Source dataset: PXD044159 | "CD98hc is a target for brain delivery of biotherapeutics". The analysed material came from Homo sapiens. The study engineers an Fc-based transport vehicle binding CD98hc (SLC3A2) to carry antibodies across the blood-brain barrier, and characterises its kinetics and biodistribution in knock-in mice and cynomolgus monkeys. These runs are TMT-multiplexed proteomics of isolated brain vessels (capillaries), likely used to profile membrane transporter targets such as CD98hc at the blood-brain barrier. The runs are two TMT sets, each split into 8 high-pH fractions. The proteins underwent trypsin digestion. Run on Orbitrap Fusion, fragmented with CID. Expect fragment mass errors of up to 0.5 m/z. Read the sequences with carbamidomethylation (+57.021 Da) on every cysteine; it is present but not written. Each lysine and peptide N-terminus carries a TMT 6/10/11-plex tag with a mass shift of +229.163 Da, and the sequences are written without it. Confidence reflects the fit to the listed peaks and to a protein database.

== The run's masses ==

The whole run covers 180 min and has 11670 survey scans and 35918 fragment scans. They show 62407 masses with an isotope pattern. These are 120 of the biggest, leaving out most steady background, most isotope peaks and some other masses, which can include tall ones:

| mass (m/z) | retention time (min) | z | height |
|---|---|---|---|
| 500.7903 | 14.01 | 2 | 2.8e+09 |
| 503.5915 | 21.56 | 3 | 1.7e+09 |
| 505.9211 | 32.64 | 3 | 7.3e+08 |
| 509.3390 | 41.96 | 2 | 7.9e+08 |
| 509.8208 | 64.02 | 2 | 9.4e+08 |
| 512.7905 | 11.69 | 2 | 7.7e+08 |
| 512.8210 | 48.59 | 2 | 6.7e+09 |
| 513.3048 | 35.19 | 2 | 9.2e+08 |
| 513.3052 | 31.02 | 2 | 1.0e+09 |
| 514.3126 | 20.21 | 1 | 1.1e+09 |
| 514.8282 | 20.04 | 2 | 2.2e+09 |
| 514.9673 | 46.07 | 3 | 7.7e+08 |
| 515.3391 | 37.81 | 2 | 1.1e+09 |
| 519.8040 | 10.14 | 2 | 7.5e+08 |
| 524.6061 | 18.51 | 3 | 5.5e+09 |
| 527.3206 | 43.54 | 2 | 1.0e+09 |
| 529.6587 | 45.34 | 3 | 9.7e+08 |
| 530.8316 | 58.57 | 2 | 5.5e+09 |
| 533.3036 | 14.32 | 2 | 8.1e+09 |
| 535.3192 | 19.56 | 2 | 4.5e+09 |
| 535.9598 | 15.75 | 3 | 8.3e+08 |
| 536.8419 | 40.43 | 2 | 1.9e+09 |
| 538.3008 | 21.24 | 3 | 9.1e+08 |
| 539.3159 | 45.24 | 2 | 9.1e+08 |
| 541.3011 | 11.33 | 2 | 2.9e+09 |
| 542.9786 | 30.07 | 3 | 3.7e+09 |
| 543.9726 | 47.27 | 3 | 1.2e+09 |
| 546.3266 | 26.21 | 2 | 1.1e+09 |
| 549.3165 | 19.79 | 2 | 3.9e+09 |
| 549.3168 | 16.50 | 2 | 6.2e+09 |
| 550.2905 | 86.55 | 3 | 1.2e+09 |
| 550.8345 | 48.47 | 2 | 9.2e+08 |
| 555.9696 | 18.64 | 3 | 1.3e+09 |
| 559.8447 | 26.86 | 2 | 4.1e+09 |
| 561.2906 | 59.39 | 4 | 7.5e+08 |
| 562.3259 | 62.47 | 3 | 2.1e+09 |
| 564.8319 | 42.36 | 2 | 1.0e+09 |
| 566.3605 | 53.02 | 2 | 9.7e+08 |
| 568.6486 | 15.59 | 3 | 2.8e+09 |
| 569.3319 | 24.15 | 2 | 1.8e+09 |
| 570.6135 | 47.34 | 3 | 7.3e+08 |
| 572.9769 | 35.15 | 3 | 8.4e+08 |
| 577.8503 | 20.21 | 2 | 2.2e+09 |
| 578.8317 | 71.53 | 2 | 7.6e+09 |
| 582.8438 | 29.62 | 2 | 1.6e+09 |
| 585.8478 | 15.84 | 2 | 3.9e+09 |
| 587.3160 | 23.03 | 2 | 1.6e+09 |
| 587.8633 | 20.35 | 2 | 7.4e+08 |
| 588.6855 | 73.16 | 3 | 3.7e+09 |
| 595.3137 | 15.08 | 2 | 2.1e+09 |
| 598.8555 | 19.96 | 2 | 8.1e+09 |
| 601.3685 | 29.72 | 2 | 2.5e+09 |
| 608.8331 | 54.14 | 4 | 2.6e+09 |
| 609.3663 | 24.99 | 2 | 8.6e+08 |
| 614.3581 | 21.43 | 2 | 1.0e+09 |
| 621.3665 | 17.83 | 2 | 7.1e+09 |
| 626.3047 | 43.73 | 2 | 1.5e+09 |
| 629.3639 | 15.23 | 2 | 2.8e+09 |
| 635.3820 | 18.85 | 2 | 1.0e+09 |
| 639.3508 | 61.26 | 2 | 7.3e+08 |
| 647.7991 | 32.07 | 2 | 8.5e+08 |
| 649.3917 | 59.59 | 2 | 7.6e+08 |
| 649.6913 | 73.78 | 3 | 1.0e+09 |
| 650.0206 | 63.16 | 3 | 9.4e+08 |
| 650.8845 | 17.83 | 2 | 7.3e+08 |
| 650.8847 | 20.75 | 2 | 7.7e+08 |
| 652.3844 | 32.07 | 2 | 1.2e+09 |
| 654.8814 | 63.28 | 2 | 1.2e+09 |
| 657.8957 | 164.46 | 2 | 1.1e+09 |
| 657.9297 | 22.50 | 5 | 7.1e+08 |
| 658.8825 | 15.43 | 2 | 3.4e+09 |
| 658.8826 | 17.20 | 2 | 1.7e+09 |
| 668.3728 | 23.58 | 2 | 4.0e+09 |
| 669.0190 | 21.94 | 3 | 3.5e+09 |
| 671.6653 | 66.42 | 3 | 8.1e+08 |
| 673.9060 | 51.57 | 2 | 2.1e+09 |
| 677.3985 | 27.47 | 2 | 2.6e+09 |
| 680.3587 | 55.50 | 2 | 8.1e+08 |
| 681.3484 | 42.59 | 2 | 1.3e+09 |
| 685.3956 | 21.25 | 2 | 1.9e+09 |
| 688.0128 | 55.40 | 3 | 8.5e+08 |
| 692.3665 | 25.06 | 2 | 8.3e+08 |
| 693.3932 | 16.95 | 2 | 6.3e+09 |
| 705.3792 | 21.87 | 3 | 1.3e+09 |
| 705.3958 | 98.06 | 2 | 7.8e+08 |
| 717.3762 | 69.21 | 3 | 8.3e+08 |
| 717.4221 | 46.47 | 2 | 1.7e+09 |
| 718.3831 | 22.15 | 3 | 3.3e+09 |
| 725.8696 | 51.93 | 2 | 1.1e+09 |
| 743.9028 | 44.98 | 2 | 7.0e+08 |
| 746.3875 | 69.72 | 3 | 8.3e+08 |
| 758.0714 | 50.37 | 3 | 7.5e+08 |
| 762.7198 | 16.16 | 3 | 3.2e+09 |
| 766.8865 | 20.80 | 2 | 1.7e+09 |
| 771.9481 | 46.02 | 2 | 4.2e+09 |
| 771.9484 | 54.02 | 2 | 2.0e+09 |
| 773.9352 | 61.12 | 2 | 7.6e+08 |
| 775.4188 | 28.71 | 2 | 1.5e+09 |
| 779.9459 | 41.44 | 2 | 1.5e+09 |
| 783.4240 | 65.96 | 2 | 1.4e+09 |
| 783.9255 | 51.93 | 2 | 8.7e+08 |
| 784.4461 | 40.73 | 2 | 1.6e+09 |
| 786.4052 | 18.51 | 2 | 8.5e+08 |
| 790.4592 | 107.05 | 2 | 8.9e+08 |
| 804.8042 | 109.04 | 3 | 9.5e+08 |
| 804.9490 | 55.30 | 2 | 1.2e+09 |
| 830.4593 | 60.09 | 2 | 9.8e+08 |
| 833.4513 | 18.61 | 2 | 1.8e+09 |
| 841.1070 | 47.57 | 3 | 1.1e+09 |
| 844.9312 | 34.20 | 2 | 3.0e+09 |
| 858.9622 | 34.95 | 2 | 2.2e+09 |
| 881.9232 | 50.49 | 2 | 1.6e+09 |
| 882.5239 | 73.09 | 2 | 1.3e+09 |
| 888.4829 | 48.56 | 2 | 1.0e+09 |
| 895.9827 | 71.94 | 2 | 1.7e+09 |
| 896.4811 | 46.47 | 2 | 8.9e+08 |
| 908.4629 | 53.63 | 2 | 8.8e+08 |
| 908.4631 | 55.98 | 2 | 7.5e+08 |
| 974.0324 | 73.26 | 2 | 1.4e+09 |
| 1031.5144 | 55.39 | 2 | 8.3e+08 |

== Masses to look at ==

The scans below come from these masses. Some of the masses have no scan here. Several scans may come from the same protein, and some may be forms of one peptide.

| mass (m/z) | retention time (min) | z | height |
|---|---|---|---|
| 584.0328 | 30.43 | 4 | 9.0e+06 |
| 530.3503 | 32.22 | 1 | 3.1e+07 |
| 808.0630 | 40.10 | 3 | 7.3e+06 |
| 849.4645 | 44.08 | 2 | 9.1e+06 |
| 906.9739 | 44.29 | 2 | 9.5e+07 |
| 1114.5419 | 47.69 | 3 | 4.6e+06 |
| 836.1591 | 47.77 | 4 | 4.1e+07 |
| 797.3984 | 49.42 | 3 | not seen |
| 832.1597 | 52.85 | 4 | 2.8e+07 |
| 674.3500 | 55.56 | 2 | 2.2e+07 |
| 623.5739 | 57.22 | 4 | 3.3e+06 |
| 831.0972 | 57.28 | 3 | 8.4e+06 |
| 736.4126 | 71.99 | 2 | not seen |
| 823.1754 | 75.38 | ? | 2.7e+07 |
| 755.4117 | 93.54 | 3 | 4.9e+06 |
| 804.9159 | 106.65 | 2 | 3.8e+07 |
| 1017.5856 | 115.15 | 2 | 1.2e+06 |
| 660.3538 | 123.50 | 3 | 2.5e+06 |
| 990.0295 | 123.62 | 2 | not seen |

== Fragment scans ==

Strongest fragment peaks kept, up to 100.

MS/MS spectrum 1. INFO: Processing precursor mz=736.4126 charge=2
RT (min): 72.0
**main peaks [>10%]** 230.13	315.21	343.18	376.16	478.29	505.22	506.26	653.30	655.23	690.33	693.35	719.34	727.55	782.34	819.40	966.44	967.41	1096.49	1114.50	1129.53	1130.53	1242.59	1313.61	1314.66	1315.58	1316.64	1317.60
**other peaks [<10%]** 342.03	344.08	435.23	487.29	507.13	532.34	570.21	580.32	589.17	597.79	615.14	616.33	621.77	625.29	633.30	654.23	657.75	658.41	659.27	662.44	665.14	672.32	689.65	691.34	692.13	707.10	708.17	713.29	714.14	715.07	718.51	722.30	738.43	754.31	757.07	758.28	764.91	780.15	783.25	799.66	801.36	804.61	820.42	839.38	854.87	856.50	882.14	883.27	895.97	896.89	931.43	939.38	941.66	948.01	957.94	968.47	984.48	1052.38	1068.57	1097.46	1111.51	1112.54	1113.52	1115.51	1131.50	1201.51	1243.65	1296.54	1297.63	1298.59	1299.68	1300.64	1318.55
Hits:
#1 LYFEGQEK - 99%
From: Collagen alpha-2(IV) chain (COL4A2, P08572)
Ions assigned:
315.21,a1
343.18,b1
376.16,y1
478.29,a2
487.29,y2-H2O
505.22,y2
506.26,b2
507.13,b2 M+1
625.29,a3
633.30,y3
653.30,b3
654.23,b3 M+1
672.32,y4-H2O
690.33,y4
691.34,y4 M+1
727.55,parent-H2O 2+
754.31,a4
782.34,b4
783.25,b4 M+1
801.36,y5-H2O
819.40,y5
820.42,y5 M+1
839.38,b5
966.44,y6
1068.57,a7
1096.49,b7
1097.46,b7 M+1
1111.51,y7-H2O
1129.53,y7
1130.53,y7 M+1

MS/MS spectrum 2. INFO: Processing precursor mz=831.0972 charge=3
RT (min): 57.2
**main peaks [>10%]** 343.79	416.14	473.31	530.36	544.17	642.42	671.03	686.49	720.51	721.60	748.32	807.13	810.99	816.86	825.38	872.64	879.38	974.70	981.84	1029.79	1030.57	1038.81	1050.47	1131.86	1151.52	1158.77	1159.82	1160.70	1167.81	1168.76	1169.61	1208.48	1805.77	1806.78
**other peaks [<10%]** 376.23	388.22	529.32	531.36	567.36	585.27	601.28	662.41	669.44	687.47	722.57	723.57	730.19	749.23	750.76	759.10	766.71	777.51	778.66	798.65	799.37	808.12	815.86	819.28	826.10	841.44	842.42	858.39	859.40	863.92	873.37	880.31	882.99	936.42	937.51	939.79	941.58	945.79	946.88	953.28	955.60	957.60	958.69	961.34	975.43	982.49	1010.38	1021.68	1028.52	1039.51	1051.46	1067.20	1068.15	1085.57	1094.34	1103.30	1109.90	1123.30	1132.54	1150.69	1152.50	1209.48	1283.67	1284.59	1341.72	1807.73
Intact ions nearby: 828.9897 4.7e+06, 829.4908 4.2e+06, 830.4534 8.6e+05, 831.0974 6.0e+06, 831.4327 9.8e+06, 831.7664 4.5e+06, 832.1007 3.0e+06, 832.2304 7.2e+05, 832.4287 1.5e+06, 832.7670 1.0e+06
Hits:
#1 GEQGFMGNTGPTGAVGDRGPK - 99%
From: Collagen alpha-2(IV) chain (COL4A2, P08572)
Ions assigned:
343.79,y4 2+
376.23,y1
388.22,a2
416.14,b2
473.31,y2
530.36,y3
531.36,y3 M+1
544.17,b3
601.28,b4
642.42,y11 2+
669.44,y4-NH3
671.03,y12 2+
686.49,y4
687.47,y4 M+1
721.60,y13 2+
748.32,b5
749.23,b5 M+1
807.13,y15 2+
825.38,parent-H2O 3+
841.44,y6-NH3
842.42,y6-NH3 M+1
858.39,y6
859.40,y6 M+1
872.64,y16 2+
879.38,b6
880.31,b6 M+1
936.42,b7
937.51,b7 M+1
957.60,y7
958.69,y7 M+1
974.70,y18 2+
981.84,b18 2+
1028.52,y8
1038.81,y19 2+
1050.47,b8
1051.46,b8 M+1
1085.57,y9
1151.52,b9
1152.50,b9 M+1
1208.48,b10
1209.48,b10 M+1
1283.67,y11
1284.59,y11 M+1
1805.77,b17
1806.78,b17 M+1

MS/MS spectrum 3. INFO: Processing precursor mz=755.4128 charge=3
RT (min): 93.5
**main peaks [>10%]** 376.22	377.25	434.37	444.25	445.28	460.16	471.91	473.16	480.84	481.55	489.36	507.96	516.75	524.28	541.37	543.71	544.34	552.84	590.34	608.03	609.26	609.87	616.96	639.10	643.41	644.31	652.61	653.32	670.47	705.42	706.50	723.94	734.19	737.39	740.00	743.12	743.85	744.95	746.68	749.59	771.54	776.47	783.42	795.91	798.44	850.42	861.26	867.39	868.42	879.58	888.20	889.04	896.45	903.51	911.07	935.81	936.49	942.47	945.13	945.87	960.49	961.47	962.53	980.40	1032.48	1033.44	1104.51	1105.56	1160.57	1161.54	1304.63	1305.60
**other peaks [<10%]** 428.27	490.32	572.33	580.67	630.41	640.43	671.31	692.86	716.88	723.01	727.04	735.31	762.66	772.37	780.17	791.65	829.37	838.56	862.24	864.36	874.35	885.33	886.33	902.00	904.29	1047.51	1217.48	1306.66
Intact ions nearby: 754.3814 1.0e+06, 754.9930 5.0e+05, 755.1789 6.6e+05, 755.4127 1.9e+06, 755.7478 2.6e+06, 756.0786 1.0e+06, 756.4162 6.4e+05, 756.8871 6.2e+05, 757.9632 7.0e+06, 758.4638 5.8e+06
Hits:
#1 TIPEQSFQGSPSADTLK - 99%
From: Collagen alpha-2(IV) chain (COL4A2, P08572)
Ions assigned:
376.22,y1
377.25,y1 M+1
444.25,b2
445.28,b2 M+1
480.84,y7 2+
489.36,y2
490.32,y2 M+1
524.28,y8 2+
541.37,b3
552.84,y9 2+
580.67,b8 2+
590.34,y3
609.26,b9 2+
616.96,y10 2+
653.32,b10 2+
705.42,y4
706.50,y4 M+1
749.59,parent-H2O 3+
776.47,y5
798.44,b5
902.00,y15-H2O 2+
911.07,y15 2+
942.47,y7-H2O
945.13,b16 2+
960.49,y7
961.47,y7 M+1
1032.48,b7
1047.51,y8
1104.51,y9
1160.57,b8
1217.48,b9
1304.63,b10

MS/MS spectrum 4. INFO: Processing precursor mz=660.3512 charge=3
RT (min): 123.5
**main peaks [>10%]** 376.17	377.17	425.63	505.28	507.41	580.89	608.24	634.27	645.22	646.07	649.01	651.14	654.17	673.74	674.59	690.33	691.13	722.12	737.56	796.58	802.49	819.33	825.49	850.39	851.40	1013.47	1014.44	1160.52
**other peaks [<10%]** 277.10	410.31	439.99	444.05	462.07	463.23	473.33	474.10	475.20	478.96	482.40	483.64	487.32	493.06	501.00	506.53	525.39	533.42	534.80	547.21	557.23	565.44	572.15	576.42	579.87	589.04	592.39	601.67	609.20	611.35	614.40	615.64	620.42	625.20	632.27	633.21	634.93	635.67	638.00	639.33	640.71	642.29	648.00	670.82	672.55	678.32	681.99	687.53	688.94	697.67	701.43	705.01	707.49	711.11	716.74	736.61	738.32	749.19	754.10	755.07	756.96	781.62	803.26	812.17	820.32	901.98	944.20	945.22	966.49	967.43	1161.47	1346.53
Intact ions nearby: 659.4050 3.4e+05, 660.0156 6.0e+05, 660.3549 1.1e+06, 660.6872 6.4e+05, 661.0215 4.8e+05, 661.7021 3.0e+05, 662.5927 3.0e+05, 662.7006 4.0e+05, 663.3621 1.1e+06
Relative to scan 1, this peptide measures about 507.22 Da heavier. The peaks in common include that scan's y1, y2, y3, y4, y5 and y6. Moved by the same mass: scan 1's b1 to 850.39 (b6 here), b2 to 1013.47 (b7 here), b3 to 1160.52 (b8 here), b5 to 1346.53 (b10 here).
Hits:
#1 SGYSLLYFEGQEK - 90%
From: Collagen alpha-2(IV) chain (COL4A2, P08572)
Ions assigned:
376.17,y1
377.17,y1 M+1
425.63,b6 2+
505.28,y2
507.41,b7 2+
580.89,b8 2+
633.21,y3
645.22,b9 2+
673.74,b10 2+
678.32,y9 2+
690.33,y4
691.13,y4 M+1
722.12,y10 2+
802.49,b12 2+
819.33,y5
820.32,y5 M+1
850.39,b6
851.40,b6 M+1
966.49,y6
967.43,y6 M+1
1013.47,b7
1014.44,b7 M+1
1160.52,b8
1161.47,b8 M+1
1346.53,b10

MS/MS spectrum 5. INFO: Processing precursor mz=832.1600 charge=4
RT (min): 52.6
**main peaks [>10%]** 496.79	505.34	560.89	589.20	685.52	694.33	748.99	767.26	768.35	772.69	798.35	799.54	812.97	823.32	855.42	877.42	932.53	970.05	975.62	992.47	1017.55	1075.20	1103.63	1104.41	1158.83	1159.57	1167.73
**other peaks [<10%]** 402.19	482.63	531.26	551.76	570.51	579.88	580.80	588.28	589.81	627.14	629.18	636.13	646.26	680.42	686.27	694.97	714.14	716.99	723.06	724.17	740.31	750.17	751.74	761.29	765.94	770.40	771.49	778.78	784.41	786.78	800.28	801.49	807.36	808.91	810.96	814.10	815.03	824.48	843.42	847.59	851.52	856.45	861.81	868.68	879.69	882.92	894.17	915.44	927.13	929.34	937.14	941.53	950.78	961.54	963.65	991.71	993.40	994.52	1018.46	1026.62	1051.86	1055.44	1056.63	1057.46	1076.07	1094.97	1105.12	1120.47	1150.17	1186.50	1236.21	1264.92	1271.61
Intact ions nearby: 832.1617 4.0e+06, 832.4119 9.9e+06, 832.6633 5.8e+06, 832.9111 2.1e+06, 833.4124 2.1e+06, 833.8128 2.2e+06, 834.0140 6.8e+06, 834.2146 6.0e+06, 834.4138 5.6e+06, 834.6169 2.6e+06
Hits: no reliable match

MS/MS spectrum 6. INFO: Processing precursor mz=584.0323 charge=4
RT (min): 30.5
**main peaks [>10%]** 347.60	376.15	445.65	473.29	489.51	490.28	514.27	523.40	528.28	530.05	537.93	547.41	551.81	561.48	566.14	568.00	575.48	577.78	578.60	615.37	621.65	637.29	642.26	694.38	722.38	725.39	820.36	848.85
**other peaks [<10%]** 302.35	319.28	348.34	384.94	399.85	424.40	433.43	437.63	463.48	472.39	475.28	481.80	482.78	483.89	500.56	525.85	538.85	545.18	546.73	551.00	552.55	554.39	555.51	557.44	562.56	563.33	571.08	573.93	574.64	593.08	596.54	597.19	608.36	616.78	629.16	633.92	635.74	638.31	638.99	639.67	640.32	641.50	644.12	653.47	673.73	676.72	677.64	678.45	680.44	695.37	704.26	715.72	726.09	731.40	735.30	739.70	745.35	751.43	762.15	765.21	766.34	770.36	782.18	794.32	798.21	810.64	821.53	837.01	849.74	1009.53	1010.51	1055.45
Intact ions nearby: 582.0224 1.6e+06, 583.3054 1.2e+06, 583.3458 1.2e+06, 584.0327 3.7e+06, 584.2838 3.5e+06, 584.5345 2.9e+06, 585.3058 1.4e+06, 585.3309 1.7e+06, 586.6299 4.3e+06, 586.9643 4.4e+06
Hits:
#1 HSQTDQEPMCPVGM(+15.99)NK - 99%
From: Collagen alpha-2(IV) chain (COL4A2, P08572)
Ions assigned:
319.28,y3 2+
347.60,y4 2+
376.15,y1
445.65,y6 2+
473.29,y2-NH3
490.28,y2
525.85,y7 2+
528.28,b7 2+
554.39,a3
637.29,y3
642.26,b9 2+
694.38,y4
695.37,y4 M+1
722.38,b10 2+
820.36,b12 2+
848.85,b13 2+
1055.45,b7

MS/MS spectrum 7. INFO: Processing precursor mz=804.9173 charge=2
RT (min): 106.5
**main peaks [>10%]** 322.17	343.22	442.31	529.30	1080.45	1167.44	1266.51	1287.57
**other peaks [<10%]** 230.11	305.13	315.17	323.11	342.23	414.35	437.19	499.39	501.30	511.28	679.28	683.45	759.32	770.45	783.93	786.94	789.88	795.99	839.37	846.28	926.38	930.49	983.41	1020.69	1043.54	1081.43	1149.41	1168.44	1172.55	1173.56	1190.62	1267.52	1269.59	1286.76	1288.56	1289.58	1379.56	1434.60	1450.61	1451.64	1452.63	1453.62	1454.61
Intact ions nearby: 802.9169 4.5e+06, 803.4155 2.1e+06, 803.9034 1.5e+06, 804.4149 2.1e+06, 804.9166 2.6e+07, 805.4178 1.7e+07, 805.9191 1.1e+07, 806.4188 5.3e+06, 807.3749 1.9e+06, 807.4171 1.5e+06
Hits:
#1 LVSPGSCLEDFR - 99%
From: Collagen alpha-2(IV) chain (COL4A2, P08572) (or a close relative)
Ions assigned:
305.13,y2-NH3
315.17,a1
322.17,y2
343.22,b1
414.35,a2
437.19,y3
442.31,b2
501.30,a3
511.28,b3-H2O
529.30,b3
679.28,y5
770.45,b6
795.99,parent-H2O 2+
930.49,b7
983.41,y8
1043.54,b8
1080.45,y9
1081.43,y9 M+1
1167.44,y10
1168.44,y10 M+1
1172.55,b9
1173.56,b9 M+1
1266.51,y11
1267.52,y11 M+1
1269.59,b10-H2O
1287.57,b10
1288.56,b10 M+1
1434.60,b11

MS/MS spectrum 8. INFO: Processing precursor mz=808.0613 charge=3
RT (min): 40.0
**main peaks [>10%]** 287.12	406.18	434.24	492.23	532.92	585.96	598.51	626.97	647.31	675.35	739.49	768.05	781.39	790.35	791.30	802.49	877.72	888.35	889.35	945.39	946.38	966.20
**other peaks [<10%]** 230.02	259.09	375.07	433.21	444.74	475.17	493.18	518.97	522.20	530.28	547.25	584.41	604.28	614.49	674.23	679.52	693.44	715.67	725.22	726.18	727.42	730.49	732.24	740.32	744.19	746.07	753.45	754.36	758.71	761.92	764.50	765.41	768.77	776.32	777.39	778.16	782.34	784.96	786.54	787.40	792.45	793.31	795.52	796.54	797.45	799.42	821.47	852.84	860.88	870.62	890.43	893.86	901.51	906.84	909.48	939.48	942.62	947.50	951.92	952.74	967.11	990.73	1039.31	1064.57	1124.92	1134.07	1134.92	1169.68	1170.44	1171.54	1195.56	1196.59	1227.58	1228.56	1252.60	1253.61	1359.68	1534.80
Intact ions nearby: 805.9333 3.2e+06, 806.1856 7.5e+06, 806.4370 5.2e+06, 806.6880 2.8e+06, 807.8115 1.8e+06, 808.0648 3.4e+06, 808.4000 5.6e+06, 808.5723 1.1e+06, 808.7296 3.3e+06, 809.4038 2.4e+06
Hits:
#1 RGPP(+15.99)GAPGEMGPQGPP(+15.99)GEP(+15.99)GFR - 70%
From: Collagen alpha-2(IV) chain (COL4A2, P08572), if the peptide is right
Ions assigned:
475.17,y4-NH3
492.23,y4
493.18,y4 M+1
532.92,b9 2+
585.96,y11 2+
598.51,b10 2+
604.28,y5-NH3
626.97,b11 2+
675.35,b12 2+
739.49,b13 2+
768.05,b14 2+
781.39,b6
782.34,b6 M+1
791.30,y7
821.47,y16 2+
888.35,y8
889.35,y8 M+1
901.51,b17 2+
945.39,y9
946.38,y9 M+1
966.20,b18 2+
1064.57,b9
1170.44,y11
1171.54,y11 M+1
1195.56,b10
1196.59,b10 M+1
1227.58,y12
1252.60,b11
1534.80,b14

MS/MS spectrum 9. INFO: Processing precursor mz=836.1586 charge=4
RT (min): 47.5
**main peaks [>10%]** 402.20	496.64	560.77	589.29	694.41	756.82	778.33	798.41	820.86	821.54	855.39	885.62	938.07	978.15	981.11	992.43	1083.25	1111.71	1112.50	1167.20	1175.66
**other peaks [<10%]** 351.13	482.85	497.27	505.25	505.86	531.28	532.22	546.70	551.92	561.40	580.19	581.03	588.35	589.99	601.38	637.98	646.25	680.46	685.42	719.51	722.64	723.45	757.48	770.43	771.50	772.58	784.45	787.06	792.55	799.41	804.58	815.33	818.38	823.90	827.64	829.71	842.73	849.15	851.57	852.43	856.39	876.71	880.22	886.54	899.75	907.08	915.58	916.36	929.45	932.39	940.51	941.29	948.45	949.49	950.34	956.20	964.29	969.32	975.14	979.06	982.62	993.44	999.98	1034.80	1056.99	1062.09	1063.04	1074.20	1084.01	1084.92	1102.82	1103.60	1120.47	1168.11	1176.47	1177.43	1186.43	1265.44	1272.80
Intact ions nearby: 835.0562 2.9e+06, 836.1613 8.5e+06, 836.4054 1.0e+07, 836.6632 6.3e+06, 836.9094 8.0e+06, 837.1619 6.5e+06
Hits: unknown

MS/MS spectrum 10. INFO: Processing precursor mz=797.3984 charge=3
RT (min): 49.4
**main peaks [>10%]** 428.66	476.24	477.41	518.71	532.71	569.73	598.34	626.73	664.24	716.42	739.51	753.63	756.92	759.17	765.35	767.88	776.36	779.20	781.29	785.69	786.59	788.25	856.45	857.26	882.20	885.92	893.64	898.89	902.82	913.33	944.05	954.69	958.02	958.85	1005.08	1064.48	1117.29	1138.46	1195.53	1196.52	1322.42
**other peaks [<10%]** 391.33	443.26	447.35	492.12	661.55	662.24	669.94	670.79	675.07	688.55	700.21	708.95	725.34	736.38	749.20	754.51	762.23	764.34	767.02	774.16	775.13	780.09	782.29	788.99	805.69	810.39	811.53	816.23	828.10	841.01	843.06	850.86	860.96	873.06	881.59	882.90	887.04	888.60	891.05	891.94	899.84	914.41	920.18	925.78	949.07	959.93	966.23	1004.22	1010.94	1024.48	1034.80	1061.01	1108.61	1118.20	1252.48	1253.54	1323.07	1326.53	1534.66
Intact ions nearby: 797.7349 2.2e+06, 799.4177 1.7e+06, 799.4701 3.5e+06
Hits:
#1 RGPP(+15.99)GAPGEMGPQGPPGEPGFR - 85%
From: Collagen alpha-2(IV) chain (COL4A2, P08572)
Ions assigned:
391.33,b6 2+
428.66,y8 2+
443.26,b2
476.24,y4
477.41,y4 M+1
532.71,b9 2+
569.73,y11 2+
598.34,y12 2+ or b10 2+
626.73,b11 2+
662.24,y6
664.24,y13 2+
739.51,b13 2+
756.92,y15 2+
759.17,y7
764.34,b6-NH3
767.88,b14 2+
781.29,b6
782.29,b6 M+1
816.23,b15 2+
841.01,y17 2+
856.45,y8
857.26,y8 M+1
893.64,b17 2+
913.33,y9
914.41,y9 M+1
925.78,y19 2+
949.07,b18-H2O 2+
958.02,b18 2+
1024.48,y10-NH3
1064.48,b9
1108.61,b21 2+
1138.46,y11
1195.53,y12 or b10
1252.48,b11
1253.54,b11 M+1
1326.53,y13
1534.66,b14

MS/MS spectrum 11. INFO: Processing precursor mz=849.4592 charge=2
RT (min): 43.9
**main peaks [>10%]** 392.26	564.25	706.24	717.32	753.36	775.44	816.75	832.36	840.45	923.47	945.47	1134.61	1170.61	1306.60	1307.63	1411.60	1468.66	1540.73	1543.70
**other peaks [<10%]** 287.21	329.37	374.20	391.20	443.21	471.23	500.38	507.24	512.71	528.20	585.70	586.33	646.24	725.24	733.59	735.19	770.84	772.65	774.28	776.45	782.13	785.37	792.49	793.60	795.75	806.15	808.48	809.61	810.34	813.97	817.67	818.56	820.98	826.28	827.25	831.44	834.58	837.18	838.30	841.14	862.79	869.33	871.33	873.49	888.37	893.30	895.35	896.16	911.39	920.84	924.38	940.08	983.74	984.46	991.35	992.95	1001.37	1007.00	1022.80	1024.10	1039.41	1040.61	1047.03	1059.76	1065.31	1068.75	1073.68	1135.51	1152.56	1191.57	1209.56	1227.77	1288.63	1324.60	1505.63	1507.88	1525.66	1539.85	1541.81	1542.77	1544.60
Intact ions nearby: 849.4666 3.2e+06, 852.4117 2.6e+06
Hits: no peptide assigned

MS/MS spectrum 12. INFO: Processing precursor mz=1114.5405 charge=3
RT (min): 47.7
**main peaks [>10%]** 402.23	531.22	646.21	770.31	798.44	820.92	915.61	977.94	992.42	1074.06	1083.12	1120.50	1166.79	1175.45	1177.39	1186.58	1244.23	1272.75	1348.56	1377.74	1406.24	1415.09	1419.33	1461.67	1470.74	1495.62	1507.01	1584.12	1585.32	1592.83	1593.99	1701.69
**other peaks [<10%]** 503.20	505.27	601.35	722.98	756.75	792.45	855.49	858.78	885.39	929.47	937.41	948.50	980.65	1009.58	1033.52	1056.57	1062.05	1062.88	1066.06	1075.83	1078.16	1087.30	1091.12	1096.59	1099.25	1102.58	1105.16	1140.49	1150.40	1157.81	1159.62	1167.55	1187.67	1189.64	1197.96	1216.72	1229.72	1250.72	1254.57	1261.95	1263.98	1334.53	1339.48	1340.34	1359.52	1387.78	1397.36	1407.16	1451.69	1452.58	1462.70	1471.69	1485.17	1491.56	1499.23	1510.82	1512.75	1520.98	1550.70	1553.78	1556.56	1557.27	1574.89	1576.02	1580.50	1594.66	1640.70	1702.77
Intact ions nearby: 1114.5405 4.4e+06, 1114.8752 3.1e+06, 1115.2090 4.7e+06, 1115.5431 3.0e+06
Hits: unknown

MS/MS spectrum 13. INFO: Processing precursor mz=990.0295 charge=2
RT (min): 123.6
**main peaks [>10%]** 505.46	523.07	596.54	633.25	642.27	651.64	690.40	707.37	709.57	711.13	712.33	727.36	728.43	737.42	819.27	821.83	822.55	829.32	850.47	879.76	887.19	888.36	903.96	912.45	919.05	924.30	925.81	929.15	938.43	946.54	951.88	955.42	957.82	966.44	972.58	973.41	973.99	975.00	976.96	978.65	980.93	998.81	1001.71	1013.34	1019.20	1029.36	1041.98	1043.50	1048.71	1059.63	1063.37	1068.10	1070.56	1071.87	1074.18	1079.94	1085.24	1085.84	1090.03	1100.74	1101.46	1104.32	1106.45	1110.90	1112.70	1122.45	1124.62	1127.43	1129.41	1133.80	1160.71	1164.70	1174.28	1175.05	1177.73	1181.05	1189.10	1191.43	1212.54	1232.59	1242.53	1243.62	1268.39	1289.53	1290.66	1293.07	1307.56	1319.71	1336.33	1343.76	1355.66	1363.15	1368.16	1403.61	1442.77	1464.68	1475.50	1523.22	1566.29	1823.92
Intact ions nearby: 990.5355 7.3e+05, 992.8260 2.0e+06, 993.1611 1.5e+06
The same neutral mass as scan 4, at another charge and at about the same time. Shared peaks include that scan's b6, b7, b8, y2, y3, y4, y5 and y6.
Hits:
#1 SGYSLLYFEGQEK - 99%
From: Collagen alpha-2(IV) chain (COL4A2, P08572)
Ions assigned:
505.46,y2
633.25,y3
690.40,y4
737.42,b5
819.27,y5
850.47,b6
966.44,y6
980.93,parent-H2O 2+
1013.34,b7
1129.41,y7
1160.71,b8
1242.53,y8
1243.62,y8 M+1
1289.53,b9
1290.66,b9 M+1
1355.66,y9
1442.77,y10

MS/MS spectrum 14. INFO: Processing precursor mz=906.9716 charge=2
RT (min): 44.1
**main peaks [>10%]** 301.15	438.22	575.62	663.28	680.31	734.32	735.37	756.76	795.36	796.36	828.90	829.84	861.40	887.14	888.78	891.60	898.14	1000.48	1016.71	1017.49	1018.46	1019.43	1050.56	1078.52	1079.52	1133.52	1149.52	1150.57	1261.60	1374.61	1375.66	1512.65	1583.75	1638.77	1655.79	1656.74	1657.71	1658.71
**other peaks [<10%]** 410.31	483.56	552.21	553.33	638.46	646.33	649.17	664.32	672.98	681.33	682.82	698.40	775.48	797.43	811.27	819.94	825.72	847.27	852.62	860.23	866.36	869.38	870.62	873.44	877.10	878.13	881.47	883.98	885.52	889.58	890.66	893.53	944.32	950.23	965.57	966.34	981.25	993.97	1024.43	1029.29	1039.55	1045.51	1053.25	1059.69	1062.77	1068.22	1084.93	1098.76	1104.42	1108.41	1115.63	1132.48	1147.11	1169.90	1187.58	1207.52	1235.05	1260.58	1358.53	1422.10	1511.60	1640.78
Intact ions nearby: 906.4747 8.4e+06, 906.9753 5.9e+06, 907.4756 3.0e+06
Hits:
#1 AHNQ(+0.98)DLGLAGSCLAR - 65%
#2 AHN(+0.98)QDLGLAGSCLAR - 20%
From: Collagen alpha-2(IV) chain (COL4A2, P08572)
Ions assigned for the first candidate:
301.15,b1
410.31,a2
438.22,b2
552.21,b3
646.33,y6-NH3
663.28,y6 or b4-H2O
681.33,b4
734.32,y7
756.76,y14 2+
847.27,y8
881.47,a6
898.14,parent-H2O 2+
966.34,b7
1000.48,y10-NH3
1017.49,y10
1079.52,b8
1133.52,b9-NH3
1150.57,b9
1207.52,b10
1261.60,y12
1358.53,y13-NH3
1375.66,y13
1512.65,y14
1638.77,b14

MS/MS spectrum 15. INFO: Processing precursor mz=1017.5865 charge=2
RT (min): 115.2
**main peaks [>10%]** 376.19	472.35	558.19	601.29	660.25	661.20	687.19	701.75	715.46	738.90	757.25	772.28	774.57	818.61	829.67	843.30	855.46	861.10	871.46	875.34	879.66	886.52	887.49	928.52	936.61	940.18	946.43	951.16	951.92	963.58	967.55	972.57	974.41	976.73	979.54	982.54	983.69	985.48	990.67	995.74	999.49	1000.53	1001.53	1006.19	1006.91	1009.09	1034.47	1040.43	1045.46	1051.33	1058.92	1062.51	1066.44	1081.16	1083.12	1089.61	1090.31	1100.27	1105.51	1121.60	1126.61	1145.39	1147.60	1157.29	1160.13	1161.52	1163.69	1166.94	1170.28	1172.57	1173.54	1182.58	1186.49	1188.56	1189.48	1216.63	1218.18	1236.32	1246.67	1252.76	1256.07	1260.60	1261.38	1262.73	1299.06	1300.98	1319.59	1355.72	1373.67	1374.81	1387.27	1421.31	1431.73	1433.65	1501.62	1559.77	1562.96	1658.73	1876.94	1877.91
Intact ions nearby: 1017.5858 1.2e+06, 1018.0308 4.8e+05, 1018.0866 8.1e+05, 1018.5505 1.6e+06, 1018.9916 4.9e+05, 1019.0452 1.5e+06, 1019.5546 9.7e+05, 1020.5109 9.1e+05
Hits:
#1 EIENGVYLINGQVK - 99%
From: Protein odr-4 homolog (ODR4, Q5SWX8)
Ions assigned:
376.19,y1
472.35,b2
601.29,b3
660.25,y4 or y10 2+
715.46,b4
772.28,b5
774.57,y5
871.46,b6
887.49,y6
1000.53,y7
1001.53,y7 M+1
1034.47,b7
1147.60,b8
1163.69,y8
1260.60,b9
1262.73,y9
1319.59,y10
1374.81,b10
1431.73,b11
1433.65,y11
1559.77,b12
1562.96,y12
1658.73,b13

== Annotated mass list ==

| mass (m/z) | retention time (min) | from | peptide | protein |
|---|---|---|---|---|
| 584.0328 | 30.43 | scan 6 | HSQTDQEPMCPVGM(+15.99)NK | COL4A2 |
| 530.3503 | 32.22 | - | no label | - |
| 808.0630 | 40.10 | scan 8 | RGPP(+15.99)GAPGEMGPQGPP(+15.99)GEP(+15.99)GFR (uncertain) | COL4A2, if the peptide is right |
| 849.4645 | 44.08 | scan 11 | no label | - |
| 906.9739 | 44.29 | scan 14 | AHNQ(+0.98)DLGLAGSCLAR (site uncertain) | COL4A2 |
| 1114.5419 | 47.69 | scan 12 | no label | - |
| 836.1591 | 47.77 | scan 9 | no label | - |
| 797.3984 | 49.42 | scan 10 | RGPP(+15.99)GAPGEMGPQGPPGEPGFR | COL4A2 |
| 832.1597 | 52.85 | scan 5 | no label | - |
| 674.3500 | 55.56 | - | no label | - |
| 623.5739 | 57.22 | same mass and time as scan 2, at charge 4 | GEQGFMGNTGPTGAVGDRGPK | COL4A2 |
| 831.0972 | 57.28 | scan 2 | GEQGFMGNTGPTGAVGDRGPK | COL4A2 |
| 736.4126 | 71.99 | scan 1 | LYFEGQEK | COL4A2 |
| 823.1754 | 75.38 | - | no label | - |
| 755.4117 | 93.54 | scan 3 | TIPEQSFQGSPSADTLK | COL4A2 |
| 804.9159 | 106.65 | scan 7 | LVSPGSCLEDFR | COL4A2 (or a close relative) |
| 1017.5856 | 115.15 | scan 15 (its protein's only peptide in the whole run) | EIENGVYLINGQVK | ODR4 (rests on one peptide) |
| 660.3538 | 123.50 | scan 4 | SGYSLLYFEGQEK | COL4A2 |
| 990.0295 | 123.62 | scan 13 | SGYSLLYFEGQEK | COL4A2 |

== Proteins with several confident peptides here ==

- Scans 1, 2, 3, 4, 6, 7, 10, 13 and 14: 8 peptides of Collagen alpha-2(IV) chain (COL4A2, P08572). These scans cover residues 1350-1370, 1410-1431, 1495-1510, 1513-1540, 1640-1651 and 1678-1694 of its 1712 residues. 1 of the peptides could also come from a close relative. Scan 8 may belong here too.